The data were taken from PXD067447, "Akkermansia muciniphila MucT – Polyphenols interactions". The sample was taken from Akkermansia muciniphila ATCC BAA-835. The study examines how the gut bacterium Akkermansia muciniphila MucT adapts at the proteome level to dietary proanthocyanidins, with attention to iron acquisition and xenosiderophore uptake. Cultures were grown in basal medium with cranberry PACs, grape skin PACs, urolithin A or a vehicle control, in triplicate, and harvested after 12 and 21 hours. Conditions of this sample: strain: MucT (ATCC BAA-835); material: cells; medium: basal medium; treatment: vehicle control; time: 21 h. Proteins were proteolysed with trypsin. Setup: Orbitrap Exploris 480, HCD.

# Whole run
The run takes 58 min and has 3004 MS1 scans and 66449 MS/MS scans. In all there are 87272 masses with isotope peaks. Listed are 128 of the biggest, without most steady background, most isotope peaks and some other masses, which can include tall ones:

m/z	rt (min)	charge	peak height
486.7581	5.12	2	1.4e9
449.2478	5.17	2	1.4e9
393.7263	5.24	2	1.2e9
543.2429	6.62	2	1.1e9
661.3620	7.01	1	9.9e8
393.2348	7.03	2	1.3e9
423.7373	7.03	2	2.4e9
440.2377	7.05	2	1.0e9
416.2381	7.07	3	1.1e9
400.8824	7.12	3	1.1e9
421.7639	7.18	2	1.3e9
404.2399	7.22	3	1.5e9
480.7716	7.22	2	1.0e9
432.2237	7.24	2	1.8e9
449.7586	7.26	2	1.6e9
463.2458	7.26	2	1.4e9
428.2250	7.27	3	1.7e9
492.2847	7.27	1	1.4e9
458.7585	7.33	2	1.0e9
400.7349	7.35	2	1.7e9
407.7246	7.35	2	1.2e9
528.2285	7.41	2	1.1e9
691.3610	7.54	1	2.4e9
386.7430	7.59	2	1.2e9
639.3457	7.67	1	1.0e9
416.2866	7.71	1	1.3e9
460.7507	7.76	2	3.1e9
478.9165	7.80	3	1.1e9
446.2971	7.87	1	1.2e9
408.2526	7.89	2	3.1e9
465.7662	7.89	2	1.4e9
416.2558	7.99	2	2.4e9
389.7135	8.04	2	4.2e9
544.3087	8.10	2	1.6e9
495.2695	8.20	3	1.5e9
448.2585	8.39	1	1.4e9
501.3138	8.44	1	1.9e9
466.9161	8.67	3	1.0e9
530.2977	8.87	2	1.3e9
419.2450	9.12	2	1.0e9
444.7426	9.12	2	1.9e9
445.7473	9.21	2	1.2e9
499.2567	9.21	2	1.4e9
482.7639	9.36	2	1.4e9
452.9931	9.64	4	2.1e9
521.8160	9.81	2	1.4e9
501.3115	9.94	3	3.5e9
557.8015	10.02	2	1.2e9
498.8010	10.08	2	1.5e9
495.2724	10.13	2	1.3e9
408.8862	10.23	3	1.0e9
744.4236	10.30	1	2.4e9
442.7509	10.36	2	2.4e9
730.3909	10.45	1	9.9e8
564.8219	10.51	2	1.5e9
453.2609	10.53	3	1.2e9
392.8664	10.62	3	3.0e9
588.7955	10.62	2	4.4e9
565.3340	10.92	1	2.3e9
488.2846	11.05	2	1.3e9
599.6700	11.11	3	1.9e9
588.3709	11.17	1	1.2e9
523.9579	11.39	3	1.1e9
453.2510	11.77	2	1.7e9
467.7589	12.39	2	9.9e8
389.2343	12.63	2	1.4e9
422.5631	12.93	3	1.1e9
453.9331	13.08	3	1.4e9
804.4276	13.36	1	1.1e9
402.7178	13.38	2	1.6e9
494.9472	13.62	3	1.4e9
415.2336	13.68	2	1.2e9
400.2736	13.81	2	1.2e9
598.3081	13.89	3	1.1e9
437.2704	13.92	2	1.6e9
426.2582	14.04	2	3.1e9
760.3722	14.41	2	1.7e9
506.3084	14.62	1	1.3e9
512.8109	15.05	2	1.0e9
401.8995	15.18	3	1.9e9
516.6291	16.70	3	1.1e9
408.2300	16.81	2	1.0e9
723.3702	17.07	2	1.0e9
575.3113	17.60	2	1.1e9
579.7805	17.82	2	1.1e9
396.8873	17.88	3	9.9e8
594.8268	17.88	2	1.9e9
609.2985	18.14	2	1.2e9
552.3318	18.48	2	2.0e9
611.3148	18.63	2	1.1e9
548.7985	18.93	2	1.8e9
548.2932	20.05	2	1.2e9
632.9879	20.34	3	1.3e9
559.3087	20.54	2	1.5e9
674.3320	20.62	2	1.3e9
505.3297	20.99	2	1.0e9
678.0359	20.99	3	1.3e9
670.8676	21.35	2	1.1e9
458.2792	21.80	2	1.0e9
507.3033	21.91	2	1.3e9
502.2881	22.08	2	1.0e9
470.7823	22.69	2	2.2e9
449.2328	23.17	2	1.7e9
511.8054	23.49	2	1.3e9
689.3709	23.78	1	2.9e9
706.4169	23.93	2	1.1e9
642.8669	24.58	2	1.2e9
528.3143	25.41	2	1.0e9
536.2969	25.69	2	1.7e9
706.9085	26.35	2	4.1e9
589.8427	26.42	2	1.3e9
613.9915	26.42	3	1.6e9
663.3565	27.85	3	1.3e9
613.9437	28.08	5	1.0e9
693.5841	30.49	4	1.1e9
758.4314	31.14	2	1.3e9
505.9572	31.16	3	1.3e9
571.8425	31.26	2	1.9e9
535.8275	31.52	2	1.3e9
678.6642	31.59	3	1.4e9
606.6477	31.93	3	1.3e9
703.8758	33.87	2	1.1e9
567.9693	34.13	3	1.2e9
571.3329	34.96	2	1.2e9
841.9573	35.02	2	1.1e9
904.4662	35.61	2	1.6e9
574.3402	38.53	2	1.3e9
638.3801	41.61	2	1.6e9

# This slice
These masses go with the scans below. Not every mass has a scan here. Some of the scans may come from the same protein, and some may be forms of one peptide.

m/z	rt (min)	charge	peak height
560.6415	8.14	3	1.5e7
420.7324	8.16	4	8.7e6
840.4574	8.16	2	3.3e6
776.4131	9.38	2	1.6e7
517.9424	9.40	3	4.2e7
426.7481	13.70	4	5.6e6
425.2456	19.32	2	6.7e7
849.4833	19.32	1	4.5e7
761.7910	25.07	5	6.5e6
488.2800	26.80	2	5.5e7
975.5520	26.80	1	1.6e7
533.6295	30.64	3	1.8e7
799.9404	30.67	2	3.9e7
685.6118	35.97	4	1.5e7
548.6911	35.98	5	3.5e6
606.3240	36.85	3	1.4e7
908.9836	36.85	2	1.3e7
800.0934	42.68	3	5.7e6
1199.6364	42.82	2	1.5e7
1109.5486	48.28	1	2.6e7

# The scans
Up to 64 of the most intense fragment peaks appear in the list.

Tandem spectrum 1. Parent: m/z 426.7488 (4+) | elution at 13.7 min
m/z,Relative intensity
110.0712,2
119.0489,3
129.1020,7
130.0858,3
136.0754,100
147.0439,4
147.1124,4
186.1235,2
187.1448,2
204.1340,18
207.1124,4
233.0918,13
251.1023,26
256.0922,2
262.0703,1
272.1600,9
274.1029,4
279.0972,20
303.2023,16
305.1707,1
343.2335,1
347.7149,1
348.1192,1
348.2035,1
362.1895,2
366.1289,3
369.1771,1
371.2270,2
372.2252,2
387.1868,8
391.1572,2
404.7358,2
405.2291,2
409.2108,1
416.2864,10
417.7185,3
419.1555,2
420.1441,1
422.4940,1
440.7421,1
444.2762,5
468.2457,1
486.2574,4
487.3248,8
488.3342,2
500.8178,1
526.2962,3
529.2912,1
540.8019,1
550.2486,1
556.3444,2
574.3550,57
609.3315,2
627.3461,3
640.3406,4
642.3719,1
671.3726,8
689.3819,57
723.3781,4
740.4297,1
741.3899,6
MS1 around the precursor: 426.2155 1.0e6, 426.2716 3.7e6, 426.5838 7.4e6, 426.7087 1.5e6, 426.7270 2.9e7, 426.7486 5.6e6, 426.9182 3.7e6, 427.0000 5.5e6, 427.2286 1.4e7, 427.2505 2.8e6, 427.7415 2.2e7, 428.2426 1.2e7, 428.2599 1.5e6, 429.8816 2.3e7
Annotation: none made
Match: unknown
A peptide near this m/z would explain some peaks: YDSALVGK, 2+, precursor 426.73. Ions: y1 147.11, y2 204.13, b2 279.10, y3 303.20, b3 366.13, y4 416.29, y5 487.32, b5 550.25, y6 574.36, y7 689.38

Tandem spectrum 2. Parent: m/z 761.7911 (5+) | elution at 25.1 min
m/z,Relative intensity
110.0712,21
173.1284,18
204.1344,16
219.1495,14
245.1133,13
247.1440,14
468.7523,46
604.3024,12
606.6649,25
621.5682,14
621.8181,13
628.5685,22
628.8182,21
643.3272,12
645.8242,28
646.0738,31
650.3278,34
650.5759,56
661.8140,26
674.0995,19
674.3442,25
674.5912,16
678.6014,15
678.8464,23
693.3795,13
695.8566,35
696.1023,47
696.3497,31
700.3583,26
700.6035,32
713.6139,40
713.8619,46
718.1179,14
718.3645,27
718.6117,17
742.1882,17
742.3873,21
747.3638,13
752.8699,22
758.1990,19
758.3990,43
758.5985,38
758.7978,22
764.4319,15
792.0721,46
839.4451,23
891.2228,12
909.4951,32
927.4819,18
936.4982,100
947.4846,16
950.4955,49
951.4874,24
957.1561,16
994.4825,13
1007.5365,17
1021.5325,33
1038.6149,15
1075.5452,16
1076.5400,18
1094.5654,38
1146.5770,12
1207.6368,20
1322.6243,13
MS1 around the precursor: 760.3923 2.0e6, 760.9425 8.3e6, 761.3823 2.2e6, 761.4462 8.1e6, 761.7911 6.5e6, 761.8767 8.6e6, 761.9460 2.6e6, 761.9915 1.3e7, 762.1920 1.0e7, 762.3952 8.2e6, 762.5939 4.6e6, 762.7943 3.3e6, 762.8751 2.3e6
Annotation:
y2 +PE	245.11
y6	742.39
y7 +P	839.45
y8 +P	936.50
y8²⁺	468.75
y9 +A	1007.54
y10 +S	1094.57
y19²⁺	994.48
b17²⁺	909.50
b17³⁺	606.66
b23³⁺	792.07
b28³⁺	957.16
b20-NH3²⁺	1021.53
imm H	110.07
Match: VPSVSRPDRPRPAFPSAPSGAEDHSLSAPPLRPMPE (prob. 90%)

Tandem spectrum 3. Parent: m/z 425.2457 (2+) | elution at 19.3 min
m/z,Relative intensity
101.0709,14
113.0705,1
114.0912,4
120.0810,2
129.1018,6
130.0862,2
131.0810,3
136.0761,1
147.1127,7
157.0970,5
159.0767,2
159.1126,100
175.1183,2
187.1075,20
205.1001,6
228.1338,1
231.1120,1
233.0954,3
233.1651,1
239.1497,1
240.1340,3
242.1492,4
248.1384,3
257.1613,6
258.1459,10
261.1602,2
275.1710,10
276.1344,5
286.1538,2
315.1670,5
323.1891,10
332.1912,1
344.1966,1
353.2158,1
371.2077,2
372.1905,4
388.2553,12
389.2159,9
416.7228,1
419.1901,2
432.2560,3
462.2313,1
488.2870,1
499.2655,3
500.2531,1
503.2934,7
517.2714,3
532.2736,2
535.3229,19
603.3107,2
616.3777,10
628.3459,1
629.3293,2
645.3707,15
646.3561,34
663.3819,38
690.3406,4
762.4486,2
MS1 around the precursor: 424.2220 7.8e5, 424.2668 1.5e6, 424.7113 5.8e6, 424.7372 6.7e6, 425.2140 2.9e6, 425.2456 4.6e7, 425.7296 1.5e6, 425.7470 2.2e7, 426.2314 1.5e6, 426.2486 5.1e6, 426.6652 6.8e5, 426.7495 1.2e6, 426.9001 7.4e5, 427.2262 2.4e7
Annotation:
y1 +K	147.11
y2 +Q	275.17
y3 +L	388.26
y4 +F	535.32
y5 +Q	663.38
y5²⁺	332.19
y6 +V	762.45
b2 +SV	187.11
b3 +Q	315.17
b4 +F	462.23
y1-H2O	129.10
y1-NH3	130.09
y2-H2O	257.16
y2-NH3	258.15
y5-NH3	646.36
a2	159.11
internal VQ	228.13
internal FL-CO	233.17
internal LQ	242.15
internal QF-CO	248.14
internal FL	261.16
internal QF	276.13
internal QFL	389.22
internal VQFL	488.29
imm Q	101.07
imm F	120.08
Match: SVQFLQK (prob. 99%)

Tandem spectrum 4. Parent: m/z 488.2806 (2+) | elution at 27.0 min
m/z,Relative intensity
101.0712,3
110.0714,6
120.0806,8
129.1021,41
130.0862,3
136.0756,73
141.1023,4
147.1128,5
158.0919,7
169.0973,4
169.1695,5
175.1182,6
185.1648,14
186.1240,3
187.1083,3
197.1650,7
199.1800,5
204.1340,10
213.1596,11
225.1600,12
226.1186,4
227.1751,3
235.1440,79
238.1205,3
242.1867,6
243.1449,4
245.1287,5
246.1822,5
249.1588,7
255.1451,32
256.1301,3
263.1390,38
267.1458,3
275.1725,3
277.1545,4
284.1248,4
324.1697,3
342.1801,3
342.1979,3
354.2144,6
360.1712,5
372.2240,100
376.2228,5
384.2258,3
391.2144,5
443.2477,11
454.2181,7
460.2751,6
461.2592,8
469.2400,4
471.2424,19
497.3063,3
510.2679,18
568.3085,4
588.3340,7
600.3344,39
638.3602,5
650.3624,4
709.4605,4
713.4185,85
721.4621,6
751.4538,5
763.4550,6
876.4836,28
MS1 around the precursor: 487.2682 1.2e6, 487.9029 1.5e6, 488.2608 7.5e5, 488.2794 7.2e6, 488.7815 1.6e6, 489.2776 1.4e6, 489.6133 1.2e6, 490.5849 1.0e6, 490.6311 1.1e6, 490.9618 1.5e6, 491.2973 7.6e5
Annotation:
y1 +K	147.11
y2 +G	204.13
y3 +A	275.17
y4 +P	372.22
y6 +LD	600.33
y7 +L	713.42
y8 +Y	876.48
b2 +VY	263.14
b3 +L	376.22
y1-H2O	129.10
y1-NH3	130.09
y2-H2O	186.12
y2-NH3	187.11
y4-H2O	354.21
y5-H2O	469.24
b2-H2O	245.13
a2	235.14
internal PA-CO	141.10
internal PA	169.10
internal LL-CO	199.18
internal PAG	226.12
internal LL	227.18
internal YL-CO	249.16
internal YL	277.15
internal DPA	284.12
imm Y	136.08
Match: VYLLDPAGK (prob. 99%)

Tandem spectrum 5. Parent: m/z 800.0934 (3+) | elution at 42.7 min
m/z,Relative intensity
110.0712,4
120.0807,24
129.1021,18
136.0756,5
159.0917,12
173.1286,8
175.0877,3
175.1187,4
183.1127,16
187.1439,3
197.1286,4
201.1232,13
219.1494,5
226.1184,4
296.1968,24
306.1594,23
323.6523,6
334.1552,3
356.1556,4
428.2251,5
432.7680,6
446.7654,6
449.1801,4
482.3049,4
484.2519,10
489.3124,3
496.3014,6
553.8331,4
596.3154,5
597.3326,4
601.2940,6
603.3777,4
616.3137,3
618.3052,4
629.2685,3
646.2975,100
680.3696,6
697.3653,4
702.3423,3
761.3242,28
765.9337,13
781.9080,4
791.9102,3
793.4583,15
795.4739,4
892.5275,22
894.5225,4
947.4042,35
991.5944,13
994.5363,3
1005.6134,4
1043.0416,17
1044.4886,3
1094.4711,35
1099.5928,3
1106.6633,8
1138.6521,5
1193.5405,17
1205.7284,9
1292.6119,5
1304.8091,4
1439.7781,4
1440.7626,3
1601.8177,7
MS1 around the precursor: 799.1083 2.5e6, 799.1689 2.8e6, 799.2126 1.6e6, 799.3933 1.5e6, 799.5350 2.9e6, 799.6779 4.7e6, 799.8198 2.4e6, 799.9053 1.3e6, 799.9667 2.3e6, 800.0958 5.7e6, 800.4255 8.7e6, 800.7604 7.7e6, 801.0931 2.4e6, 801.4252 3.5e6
Annotation:
y1 +R	175.12
y2 +M	306.16
y5 +PQD	646.30
y5²⁺	323.65
y6 +D	761.32
y7 +W	947.40
y8 +F	1094.47
y9 +V	1193.54
y10 +V	1292.61
y13 +PVL	1601.82
y18²⁺	1043.04
b2 +VT	201.12
b11	1106.66
b11²⁺	553.83
b12 +V	1205.73
y5-NH3	629.27
b2-H2O	183.11
b3-H2O	296.20
a2	173.13
internal PV	197.13
internal PQ	226.12
internal FW	334.16
internal PSGN	356.16
internal FWD	449.18
internal PSGNK	484.25
imm F	120.08
imm W	159.09
Match: VTLPSGNKPVLVVFWDPQDMR (prob. 99%)

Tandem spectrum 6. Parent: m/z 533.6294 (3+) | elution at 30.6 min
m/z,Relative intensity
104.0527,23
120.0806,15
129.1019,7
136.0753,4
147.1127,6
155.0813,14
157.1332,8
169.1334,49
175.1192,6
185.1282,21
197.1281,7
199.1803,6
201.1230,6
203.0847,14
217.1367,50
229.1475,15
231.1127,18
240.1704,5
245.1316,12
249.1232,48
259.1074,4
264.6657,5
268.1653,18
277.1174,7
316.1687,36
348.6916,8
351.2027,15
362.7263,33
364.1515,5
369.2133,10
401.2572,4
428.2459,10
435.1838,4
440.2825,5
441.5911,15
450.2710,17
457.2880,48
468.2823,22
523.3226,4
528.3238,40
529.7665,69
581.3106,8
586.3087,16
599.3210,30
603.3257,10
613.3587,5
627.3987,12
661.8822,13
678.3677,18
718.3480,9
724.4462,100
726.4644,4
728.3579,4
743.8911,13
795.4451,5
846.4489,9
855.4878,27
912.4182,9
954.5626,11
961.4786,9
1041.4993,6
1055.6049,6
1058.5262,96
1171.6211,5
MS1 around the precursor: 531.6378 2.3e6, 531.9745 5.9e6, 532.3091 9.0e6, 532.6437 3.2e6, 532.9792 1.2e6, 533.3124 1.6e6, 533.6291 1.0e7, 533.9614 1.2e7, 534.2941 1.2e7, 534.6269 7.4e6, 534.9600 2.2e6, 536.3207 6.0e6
Annotation:
y1 +R	175.12
y4 +PGK	457.29
y4²⁺	229.15
y5 +A	528.32
y5²⁺	264.67
y6 +V	627.40
y7 +P	724.45
y7²⁺	362.73
y8 +M	855.49
y8²⁺	428.25
y9 +V	954.56
y10 +T	1055.60
y12²⁺ +GL	613.36
y13²⁺ +P	661.88
y13³⁺	441.59
b2 +EF	277.12
b2-H2O	259.11
a2	249.12
internal PGL	268.17
internal PGLT	369.21
internal PGLTV	468.28
internal PGLTVM	599.32
imm M	104.05
imm F	120.08
Match: EFPGLTVMPVAPGKR (prob. 99%)
Probably co-isolated: IMALIPDKDWNGVK, 3+, precursor 533.96. Ions: y1 147.11, b2 245.13, b3 316.17, y5 603.33, y6 718.35, y7 846.45, y8 961.48, y9 1058.53

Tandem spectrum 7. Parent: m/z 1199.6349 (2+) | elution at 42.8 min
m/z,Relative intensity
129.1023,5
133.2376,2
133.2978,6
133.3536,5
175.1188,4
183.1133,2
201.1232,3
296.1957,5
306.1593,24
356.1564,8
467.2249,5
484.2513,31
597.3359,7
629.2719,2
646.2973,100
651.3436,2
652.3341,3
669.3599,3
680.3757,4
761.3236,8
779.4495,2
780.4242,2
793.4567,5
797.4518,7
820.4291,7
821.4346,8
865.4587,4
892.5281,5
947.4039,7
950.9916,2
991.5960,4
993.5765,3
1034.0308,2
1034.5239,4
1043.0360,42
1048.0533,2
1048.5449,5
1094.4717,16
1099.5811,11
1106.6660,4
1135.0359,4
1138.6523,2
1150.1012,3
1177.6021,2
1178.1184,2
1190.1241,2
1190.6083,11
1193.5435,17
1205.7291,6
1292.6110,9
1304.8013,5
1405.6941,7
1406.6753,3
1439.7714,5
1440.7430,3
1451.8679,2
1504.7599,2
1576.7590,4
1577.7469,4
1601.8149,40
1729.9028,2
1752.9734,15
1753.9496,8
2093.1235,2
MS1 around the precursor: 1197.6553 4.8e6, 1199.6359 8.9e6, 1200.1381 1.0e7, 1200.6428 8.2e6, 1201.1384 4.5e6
The same neutral mass as scan 5, in a different charge state and at about the same time. Recurring here: scan 5's y5, y6, y7, y8, y9, y10, y13 and y18²⁺.
Annotation:
y1 +R	175.12
y2 +M	306.16
y5 +PQD	646.30
y6 +D	761.32
y7 +W	947.40
y8 +F	1094.47
y9 +V	1193.54
y10 +V	1292.61
y11 +L	1405.69
y12 +V	1504.76
y13 +P	1601.81
y14 +K	1729.90
y14²⁺	865.46
y16²⁺ +GN	950.99
y18²⁺ +PS	1043.04
y19²⁺ +L	1099.58
y20²⁺ +T	1150.10
b2 +VT	201.12
b7	669.36
b8 +K	797.45
b10 +PV	993.58
b11 +L	1106.67
b12 +V	1205.73
b13 +V	1304.80
b14 +F	1451.87
b16 +WD	1752.97
b19 +PQD	2093.12
y5-NH3	629.27
y18-H2O²⁺	1034.03
y18-NH3²⁺	1034.52
b2-H2O	183.11
b3-H2O	296.20
b7-H2O	651.34
b7-NH3	652.33
b8-H2O	779.45
b8-NH3	780.42
internal PSGN	356.16
internal PSGNK	484.25
Match: VTLPSGNKPVLVVFWDPQDMR (prob. 99%)

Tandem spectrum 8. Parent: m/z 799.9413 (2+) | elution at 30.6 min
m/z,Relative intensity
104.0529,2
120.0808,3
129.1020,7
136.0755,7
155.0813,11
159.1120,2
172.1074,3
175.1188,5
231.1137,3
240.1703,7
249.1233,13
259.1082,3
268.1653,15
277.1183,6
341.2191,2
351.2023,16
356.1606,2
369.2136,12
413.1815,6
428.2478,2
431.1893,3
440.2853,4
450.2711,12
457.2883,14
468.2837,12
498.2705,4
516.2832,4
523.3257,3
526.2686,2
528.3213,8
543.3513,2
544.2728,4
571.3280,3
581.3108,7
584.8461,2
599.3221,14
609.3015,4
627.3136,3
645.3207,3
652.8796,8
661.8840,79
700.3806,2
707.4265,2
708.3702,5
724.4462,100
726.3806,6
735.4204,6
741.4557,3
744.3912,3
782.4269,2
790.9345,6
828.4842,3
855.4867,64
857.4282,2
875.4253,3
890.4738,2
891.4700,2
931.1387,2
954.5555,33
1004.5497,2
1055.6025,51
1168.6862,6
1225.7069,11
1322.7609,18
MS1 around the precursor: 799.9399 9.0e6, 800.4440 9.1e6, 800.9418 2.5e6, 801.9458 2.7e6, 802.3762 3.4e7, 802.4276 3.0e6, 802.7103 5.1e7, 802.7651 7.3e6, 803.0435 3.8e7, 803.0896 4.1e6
The same neutral mass as scan 6, in a different charge state and at about the same time. The peaks in common include that scan's y4, y5, y7, y8, y8²⁺, y9, y10 and y13²⁺.
Annotation:
y1 +R	175.12
y4 +PGK	457.29
y5 +A	528.32
y7 +PV	724.45
y8 +M	855.49
y8²⁺	428.25
y9 +V	954.56
y10 +T	1055.60
y11 +L	1168.69
y11²⁺	584.85
y12 +G	1225.71
y13 +P	1322.76
y13²⁺	661.88
y14²⁺ +F	735.42
b2 +EF	277.12
b4 +PG	431.19
b5 +L	544.27
b6 +T	645.32
b7 +V	744.39
b8 +M	875.43
y7-NH3	707.43
y13-H2O²⁺	652.88
b2-H2O	259.11
b3-H2O	356.16
b4-H2O	413.18
b5-H2O	526.27
b6-H2O	627.31
b7-H2O	726.38
b8-H2O	857.43
a2	249.12
a5	516.28
precursor-H2O²⁺	790.93
internal PG	155.08
internal VM	231.11
internal PGL	268.17
internal PGLT	369.21
internal PGLTV	468.28
internal PGLTVM	599.32
imm M	104.05
imm F	120.08
Match: EFPGLTVMPVAPGKR (prob. 99%)

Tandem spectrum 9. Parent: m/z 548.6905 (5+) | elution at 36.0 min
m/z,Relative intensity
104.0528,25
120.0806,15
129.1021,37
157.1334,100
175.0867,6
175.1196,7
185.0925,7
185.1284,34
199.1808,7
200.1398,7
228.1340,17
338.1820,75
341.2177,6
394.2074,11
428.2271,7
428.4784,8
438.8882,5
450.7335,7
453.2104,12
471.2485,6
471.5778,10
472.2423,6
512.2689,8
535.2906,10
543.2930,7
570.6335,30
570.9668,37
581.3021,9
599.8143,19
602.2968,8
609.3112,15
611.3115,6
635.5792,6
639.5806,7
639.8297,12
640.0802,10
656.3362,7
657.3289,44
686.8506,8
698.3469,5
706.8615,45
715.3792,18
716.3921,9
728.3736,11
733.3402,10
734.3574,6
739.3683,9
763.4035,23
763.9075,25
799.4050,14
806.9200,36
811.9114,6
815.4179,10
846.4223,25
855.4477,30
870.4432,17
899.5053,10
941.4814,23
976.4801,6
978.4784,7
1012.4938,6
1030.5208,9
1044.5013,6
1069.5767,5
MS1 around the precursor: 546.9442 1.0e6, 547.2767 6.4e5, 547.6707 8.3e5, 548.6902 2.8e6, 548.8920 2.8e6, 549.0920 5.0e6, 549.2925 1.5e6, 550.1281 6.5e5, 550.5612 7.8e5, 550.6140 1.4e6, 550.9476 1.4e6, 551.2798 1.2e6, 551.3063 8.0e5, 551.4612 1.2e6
Annotation:
y1 +R	175.12
y2 +Y	338.18
y3 +D	453.21
y4 +K	581.30
y5 +F	728.37
y6 +A	799.41
y7 +A	870.44
y8 +A	941.48
y8²⁺	471.25
y9 +K	1069.58
y9²⁺	535.29
y10²⁺ +E	599.81
y11²⁺ +D	657.33
y12²⁺ +V	706.86
y12³⁺	471.58
y13²⁺ +L	763.40
y14²⁺ +S	806.92
y15²⁺ +P	855.45
y15³⁺	570.63
y17²⁺ +DM	978.48
b2 +AL	185.13
b8	899.51
y12-NH3²⁺	698.35
a2	157.13
internal PS	185.09
internal KA	200.14
internal LN	228.13
internal LLN	341.22
internal VDEK	472.24
internal PSLVD	512.27
imm M	104.05
imm F	120.08
y15³⁺ 13C	570.97
y13²⁺ 13C	763.91
Match: ALLNLKMDMPSLVDEKAAAFKDYR (prob. 99%)

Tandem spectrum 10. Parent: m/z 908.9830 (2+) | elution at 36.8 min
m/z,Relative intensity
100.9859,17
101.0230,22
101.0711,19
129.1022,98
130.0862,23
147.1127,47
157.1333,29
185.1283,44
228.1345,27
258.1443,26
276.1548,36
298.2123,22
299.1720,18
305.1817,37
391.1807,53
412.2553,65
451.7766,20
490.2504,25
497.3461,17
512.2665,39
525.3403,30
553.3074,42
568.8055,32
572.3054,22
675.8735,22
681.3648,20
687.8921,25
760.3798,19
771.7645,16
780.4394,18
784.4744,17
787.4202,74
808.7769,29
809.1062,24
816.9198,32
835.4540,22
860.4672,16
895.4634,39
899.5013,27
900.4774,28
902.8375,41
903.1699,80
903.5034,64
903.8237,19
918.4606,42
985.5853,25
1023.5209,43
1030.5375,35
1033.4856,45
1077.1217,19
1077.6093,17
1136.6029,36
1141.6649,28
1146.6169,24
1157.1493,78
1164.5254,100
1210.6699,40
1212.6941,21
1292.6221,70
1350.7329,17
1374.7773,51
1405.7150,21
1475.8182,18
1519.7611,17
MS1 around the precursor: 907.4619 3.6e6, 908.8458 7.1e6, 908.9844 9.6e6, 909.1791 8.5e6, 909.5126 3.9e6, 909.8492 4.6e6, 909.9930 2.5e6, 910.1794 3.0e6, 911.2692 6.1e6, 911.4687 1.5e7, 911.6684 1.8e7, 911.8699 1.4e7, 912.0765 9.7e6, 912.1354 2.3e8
Relative to scan 9, this peptide measures about 922.46 Da lighter. Recurring here: scan 9's b2 and b8. Shifted by that mass: scan 9's y9 to 147.11 (y1 here).
Annotation:
y1 +K	147.11
y2 +E	276.15
y3 +D	391.18
y4 +V	490.25
y7 +PSL	787.42
y8 +M	918.46
y9 +D	1033.49
y10 +M	1164.53
y11 +K	1292.62
y12 +L	1405.72
y13 +N	1519.76
y13²⁺	760.38
y14²⁺ +L	816.92
b2 +AL	185.13
b3 +L	298.21
b4 +N	412.26
b5 +L	525.34
b7 +KM	784.47
b8 +D	899.50
b9 +M	1030.54
y1-H2O	129.10
y1-NH3	130.09
y2-H2O	258.14
a2	157.13
a5	497.35
internal LN	228.13
Match: ALLNLKMDMPSLVDEK (prob. 99%)
Probably co-isolated: RIPADQVDQLLTPIFDREAIKSAK, 3+, precursor 908.84. Ions: y3 305.18, b5 553.31, b6 681.36, b7 780.44, b8 895.46, b9 1023.52, b10 1136.60, b12 1350.73, y12 1374.78, y13 1475.82

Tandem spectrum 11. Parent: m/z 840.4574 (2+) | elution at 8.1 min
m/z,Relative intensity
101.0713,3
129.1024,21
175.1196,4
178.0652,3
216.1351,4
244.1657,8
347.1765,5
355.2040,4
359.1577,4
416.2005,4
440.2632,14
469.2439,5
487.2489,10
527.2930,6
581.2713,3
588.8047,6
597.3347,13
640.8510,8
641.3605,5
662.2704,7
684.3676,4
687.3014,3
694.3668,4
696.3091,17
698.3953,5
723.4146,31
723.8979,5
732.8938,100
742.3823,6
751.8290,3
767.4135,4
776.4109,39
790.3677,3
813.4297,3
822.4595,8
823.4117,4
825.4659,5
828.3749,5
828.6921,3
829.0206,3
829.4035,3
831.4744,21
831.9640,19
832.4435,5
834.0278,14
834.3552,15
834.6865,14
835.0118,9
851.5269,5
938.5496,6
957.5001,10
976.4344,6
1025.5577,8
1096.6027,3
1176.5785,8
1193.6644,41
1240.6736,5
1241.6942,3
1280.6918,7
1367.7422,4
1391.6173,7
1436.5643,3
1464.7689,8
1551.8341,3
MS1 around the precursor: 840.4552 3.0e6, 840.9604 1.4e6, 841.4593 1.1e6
Annotation:
y1 +R	175.12
y4 +PPA	440.26
y5 +S	527.29
y7 +PV	723.41
y9 +SK	938.55
y10 +S	1025.56
y11 +A	1096.60
y12 +P	1193.66
y12²⁺	597.33
y13 +S	1280.69
y13²⁺	640.85
y14 +S	1367.74
y14²⁺	684.37
y15 +P	1464.77
y15²⁺	732.89
y16 +S	1551.83
y16²⁺	776.41
b2 +KS	216.14
b5 +PSS	487.25
b8 +PAS	742.38
b9 +S	829.40
b10 +K	957.50
b13 +PVS	1240.67
y15-H2O²⁺	723.90
y16-H2O²⁺	767.41
b5-H2O	469.24
internal SPSS	359.16
Match: KSPSSPASSKPVSPPAR (prob. 99%)

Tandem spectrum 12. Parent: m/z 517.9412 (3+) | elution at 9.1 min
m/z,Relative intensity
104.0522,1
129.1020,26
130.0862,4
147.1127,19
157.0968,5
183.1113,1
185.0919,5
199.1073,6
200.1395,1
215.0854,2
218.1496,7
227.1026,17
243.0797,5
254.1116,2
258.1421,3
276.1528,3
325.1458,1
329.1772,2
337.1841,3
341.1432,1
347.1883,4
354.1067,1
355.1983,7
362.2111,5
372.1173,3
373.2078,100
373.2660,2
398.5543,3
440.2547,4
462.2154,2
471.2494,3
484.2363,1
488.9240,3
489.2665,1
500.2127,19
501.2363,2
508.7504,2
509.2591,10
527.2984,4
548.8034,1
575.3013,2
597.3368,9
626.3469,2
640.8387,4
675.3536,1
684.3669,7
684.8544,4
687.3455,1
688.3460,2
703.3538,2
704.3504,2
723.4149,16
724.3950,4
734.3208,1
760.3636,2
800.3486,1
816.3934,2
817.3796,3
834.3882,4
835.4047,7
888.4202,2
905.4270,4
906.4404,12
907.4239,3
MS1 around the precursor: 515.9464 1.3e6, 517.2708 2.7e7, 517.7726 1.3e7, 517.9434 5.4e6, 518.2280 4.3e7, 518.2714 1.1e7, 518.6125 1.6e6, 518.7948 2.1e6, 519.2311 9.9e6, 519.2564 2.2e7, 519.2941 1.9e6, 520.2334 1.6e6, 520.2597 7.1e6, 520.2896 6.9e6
Compared with scan 11, the neutral mass is about 128.10 Da lighter. The peaks in common include scan 11's y4, y5, y7, y12²⁺, y13²⁺ and y14²⁺.
Annotation:
y4	440.25
y5 +S	527.30
y7 +PV	723.41
y7²⁺	362.21
y11²⁺	548.80
y12²⁺ +P	597.34
y13²⁺ +S	640.84
y14²⁺ +S	684.37
b2 +SP	185.09
y14-H2O²⁺	675.35
b3-H2O	254.11
b4-H2O	341.14
a2	157.10
Match: SPSSPASSKPVSPPAR (prob. 90%)

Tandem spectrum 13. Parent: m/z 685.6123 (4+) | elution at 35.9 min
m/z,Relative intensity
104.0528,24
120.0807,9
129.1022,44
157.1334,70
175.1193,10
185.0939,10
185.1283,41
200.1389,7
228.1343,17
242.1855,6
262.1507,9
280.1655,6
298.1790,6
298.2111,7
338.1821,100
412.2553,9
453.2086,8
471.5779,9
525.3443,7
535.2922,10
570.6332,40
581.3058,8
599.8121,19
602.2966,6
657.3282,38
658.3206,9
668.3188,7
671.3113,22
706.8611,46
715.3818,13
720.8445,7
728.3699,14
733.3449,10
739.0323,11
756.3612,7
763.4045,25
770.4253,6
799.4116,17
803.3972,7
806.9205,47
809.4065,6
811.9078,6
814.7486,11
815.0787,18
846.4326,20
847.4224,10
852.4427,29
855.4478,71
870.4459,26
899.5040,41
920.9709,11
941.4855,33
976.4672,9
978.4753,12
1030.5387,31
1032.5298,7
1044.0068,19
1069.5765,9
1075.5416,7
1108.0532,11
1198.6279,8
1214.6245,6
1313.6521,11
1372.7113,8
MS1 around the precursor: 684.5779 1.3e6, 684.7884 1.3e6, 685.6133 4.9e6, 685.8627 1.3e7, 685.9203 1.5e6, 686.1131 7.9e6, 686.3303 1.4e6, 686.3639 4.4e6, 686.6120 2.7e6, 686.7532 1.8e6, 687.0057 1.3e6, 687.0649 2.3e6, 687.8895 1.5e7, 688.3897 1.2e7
Same neutral mass as scan 9, at another charge and at about the same time. The peaks in common include that scan's y11²⁺, y12²⁺, y12³⁺, y13²⁺, y14²⁺, y15²⁺, y15³⁺ and y17²⁺.
Annotation:
y1 +R	175.12
y2 +Y	338.18
y3 +D	453.21
y4 +K	581.31
y5 +F	728.37
y6 +A	799.41
y7 +A	870.45
y8 +A	941.49
y9 +K	1069.58
y9²⁺	535.29
y10 +E	1198.63
y10²⁺	599.81
y11 +D	1313.65
y11²⁺	657.33
y12²⁺ +V	706.86
y12³⁺	471.58
y13²⁺ +L	763.40
y14²⁺ +S	806.92
y15²⁺ +P	855.45
y15³⁺	570.63
y16²⁺ +M	920.97
y17²⁺ +D	978.48
y18²⁺ +M	1044.01
y19²⁺ +K	1108.05
y19³⁺	739.03
y21³⁺ +NL	814.75
y22³⁺ +L	852.44
b2 +AL	185.13
b3 +L	298.21
b4 +N	412.26
b5 +L	525.34
b8 +KMD	899.50
b9 +M	1030.54
b11 +PS	1214.62
y15-H2O²⁺	846.43
a2	157.13
internal PS	185.09
internal KA	200.14
internal LN	228.13
internal LK	242.19
internal PSL-H2O	280.17
internal PSL	298.18
imm M	104.05
imm F	120.08
y21³⁺ 13C	815.08
Match: ALLNLKMDMPSLVDEKAAAFKDYR (prob. 99%)

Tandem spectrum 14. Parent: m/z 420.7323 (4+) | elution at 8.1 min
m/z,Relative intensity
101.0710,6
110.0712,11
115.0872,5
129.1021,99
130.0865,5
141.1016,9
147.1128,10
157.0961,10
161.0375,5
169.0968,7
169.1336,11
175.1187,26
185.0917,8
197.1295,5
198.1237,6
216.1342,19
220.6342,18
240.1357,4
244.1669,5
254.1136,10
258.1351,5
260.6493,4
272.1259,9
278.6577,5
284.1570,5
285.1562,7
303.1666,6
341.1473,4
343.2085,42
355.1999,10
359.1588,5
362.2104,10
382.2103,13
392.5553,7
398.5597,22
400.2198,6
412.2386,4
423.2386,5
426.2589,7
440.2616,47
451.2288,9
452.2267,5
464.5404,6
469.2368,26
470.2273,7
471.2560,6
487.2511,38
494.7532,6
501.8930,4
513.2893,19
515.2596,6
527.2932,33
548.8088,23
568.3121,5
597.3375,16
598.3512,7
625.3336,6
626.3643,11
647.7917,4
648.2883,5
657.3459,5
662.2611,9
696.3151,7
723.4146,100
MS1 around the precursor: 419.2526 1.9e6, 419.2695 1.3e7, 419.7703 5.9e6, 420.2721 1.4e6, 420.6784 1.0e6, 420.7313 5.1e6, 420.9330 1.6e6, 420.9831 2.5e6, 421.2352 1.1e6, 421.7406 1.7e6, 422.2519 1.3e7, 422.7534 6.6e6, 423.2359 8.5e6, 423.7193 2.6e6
The same neutral mass as scan 11, in a different charge state and at about the same time. Shared peaks include that scan's b2, b5, y1, y4, y5, y7 and y12²⁺.
Annotation:
y1 +R	175.12
y3 +PA	343.21
y4 +P	440.26
y4²⁺	220.63
y5 +S	527.29
y6 +V	626.36
y7 +P	723.41
y7²⁺	362.21
y8²⁺ +K	426.26
y10²⁺ +SS	513.29
y11²⁺ +A	548.81
y12²⁺ +P	597.34
y12³⁺	398.56
b2 +KS	216.13
b3²⁺ +P	157.10
b4 +S	400.22
b5 +S	487.25
y4-NH3	423.24
b2-H2O	198.12
b4-H2O	382.21
b5-H2O	469.24
b5-NH3	470.23
b12-H2O²⁺	568.31
internal PA-CO	141.10
internal PA	169.10
internal PV-CO	169.13
internal SP	185.09
internal PV	197.13
internal SPS-H2O	254.11
internal SPS	272.13
internal SSK-H2O	285.16
internal SSK	303.17
internal SPSS	359.16
internal PASSK	471.26
Match: KSPSSPASSKPVSPPAR (prob. 99%)

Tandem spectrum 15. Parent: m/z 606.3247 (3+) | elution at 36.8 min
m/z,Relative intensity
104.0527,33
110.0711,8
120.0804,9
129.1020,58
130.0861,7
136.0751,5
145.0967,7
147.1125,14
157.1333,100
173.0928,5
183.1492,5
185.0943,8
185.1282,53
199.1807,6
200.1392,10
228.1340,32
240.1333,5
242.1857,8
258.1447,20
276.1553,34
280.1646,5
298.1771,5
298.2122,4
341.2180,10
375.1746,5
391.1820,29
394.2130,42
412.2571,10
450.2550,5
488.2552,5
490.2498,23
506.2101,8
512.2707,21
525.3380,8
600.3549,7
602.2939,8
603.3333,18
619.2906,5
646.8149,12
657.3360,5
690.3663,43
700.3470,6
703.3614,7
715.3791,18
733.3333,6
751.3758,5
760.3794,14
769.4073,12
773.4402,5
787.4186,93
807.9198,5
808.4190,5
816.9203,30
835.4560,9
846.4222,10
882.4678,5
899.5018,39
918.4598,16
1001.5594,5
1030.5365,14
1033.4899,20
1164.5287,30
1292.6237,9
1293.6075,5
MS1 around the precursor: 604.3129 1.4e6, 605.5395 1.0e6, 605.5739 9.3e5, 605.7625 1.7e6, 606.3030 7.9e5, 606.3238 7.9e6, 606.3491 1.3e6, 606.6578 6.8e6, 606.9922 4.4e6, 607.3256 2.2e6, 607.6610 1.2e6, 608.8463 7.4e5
The same neutral mass as scan 10, in a different charge state and at about the same time. Shared peaks include scan 10's y4, y7, y8, y9, y10, y11, y13²⁺ and y14²⁺.
Annotation:
y1 +K	147.11
y2 +E	276.16
y3 +D	391.18
y4 +V	490.25
y5 +L	603.33
y6 +S	690.37
y7 +P	787.42
y7²⁺	394.21
y8 +M	918.46
y9 +D	1033.49
y10 +M	1164.53
y11 +K	1292.62
y11²⁺	646.81
y12²⁺ +L	703.36
y13²⁺ +N	760.38
y14²⁺ +L	816.92
b2 +AL	185.13
b3 +L	298.21
b4 +N	412.26
b5 +L	525.34
b8 +KMD	899.50
b8²⁺	450.26
b9 +M	1030.54
y1-H2O	129.10
y1-NH3	130.09
y2-H2O	258.14
y7-H2O	769.41
y13-H2O²⁺	751.38
y14-H2O²⁺	807.92
b8-NH3	882.47
a2	157.13
internal LN-CO	200.14
internal LN	228.13
internal LK	242.19
internal PSL-H2O	280.16
internal PSL	298.18
internal LLN	341.22
internal LKMD	488.26
internal KMDM	506.21
internal PSLVD	512.27
imm M	104.05
y14-H2O²⁺ 13C	808.42
Match: ALLNLKMDMPSLVDEK (prob. 99%)

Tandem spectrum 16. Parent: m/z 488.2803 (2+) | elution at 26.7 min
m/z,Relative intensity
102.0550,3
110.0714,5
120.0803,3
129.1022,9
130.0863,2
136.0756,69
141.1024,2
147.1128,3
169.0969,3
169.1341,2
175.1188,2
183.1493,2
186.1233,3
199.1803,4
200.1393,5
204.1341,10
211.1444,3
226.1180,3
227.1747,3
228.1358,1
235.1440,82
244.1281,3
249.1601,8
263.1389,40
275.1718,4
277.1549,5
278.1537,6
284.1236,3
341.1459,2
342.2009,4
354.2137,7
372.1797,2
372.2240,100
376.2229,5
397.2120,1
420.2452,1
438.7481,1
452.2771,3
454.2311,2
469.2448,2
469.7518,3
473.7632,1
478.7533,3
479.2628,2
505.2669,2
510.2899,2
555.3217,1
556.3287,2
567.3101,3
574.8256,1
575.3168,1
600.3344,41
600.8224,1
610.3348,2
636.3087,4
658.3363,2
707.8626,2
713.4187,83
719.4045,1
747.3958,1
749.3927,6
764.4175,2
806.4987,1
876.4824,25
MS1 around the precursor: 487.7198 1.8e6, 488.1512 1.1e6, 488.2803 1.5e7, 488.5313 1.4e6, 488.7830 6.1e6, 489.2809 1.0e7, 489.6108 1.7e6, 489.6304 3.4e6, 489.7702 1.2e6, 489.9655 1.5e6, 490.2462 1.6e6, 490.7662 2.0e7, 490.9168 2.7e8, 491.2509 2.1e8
Same precursor as scan 4 and at about the same time. Shared peaks include that scan's b3, y1, y2, y3, y4, y6, y7 and y8.
Annotation:
y1 +K	147.11
y2 +G	204.13
y3 +A	275.17
y4 +P	372.22
y5²⁺ +D	244.13
y6 +L	600.33
y7 +L	713.42
y8 +Y	876.48
y8²⁺	438.75
b2 +VY	263.14
b3 +L	376.22
y1-H2O	129.10
y1-NH3	130.09
y2-H2O	186.12
y4-H2O	354.21
y5-H2O	469.24
a2	235.14
internal PA-CO	141.10
internal PA	169.10
internal LL-CO	199.18
internal PAG	226.12
internal LL	227.17
internal YL-CO	249.16
internal YL	277.15
internal DPA	284.12
internal DPAG	341.15
internal LLD	342.20
internal YLLD	505.27
imm Y	136.08
Match: VYLLDPAGK (prob. 99%)

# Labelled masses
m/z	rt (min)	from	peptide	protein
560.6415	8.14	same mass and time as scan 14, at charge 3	KSPSSPASSKPVSPPAR	Thioredoxin domain-containing protein (B2UM11)
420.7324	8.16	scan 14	KSPSSPASSKPVSPPAR	Thioredoxin domain-containing protein (B2UM11)
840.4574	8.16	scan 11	KSPSSPASSKPVSPPAR	Thioredoxin domain-containing protein (B2UM11)
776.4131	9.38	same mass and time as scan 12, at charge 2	SPSSPASSKPVSPPAR	Thioredoxin domain-containing protein (B2UM11)
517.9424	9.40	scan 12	SPSSPASSKPVSPPAR	Thioredoxin domain-containing protein (B2UM11)
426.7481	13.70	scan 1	not assigned	-
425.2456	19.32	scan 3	SVQFLQK	Thioredoxin domain-containing protein (B2UM11)
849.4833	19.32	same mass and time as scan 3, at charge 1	SVQFLQK	Thioredoxin domain-containing protein (B2UM11)
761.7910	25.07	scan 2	VPSVSRPDRPRPAFPSAPSGAEDHSLSAPPLRPMPE	Thioredoxin domain-containing protein (B2UM11)
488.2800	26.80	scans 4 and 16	VYLLDPAGK	Thioredoxin domain-containing protein (B2UM11)
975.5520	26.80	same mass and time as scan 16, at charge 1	VYLLDPAGK	Thioredoxin domain-containing protein (B2UM11)
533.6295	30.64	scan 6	EFPGLTVMPVAPGKR	Thioredoxin domain-containing protein (B2UM11)
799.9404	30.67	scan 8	EFPGLTVMPVAPGKR	Thioredoxin domain-containing protein (B2UM11)
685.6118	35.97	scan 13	ALLNLKMDMPSLVDEKAAAFKDYR	Thioredoxin domain-containing protein (B2UM11)
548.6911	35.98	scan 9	ALLNLKMDMPSLVDEKAAAFKDYR	Thioredoxin domain-containing protein (B2UM11)
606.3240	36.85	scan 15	ALLNLKMDMPSLVDEK	Thioredoxin domain-containing protein (B2UM11)
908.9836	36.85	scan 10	ALLNLKMDMPSLVDEK	Thioredoxin domain-containing protein (B2UM11)
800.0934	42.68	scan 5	VTLPSGNKPVLVVFWDPQDMR	Thioredoxin domain-containing protein (B2UM11)
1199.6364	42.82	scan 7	VTLPSGNKPVLVVFWDPQDMR	Thioredoxin domain-containing protein (B2UM11)
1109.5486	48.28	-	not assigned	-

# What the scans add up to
- Scans 2, 3, 4, 5, 6, 7, 8, 9, 10, 11, 12, 13, 14, 15 and 16: 9 peptides of Thioredoxin domain-containing protein (Amuc_1635, B2UM11). These scans cover residues 247-274, 281-295, 301-324, 331-339, 373-389 and 397-432 of its 432 residues.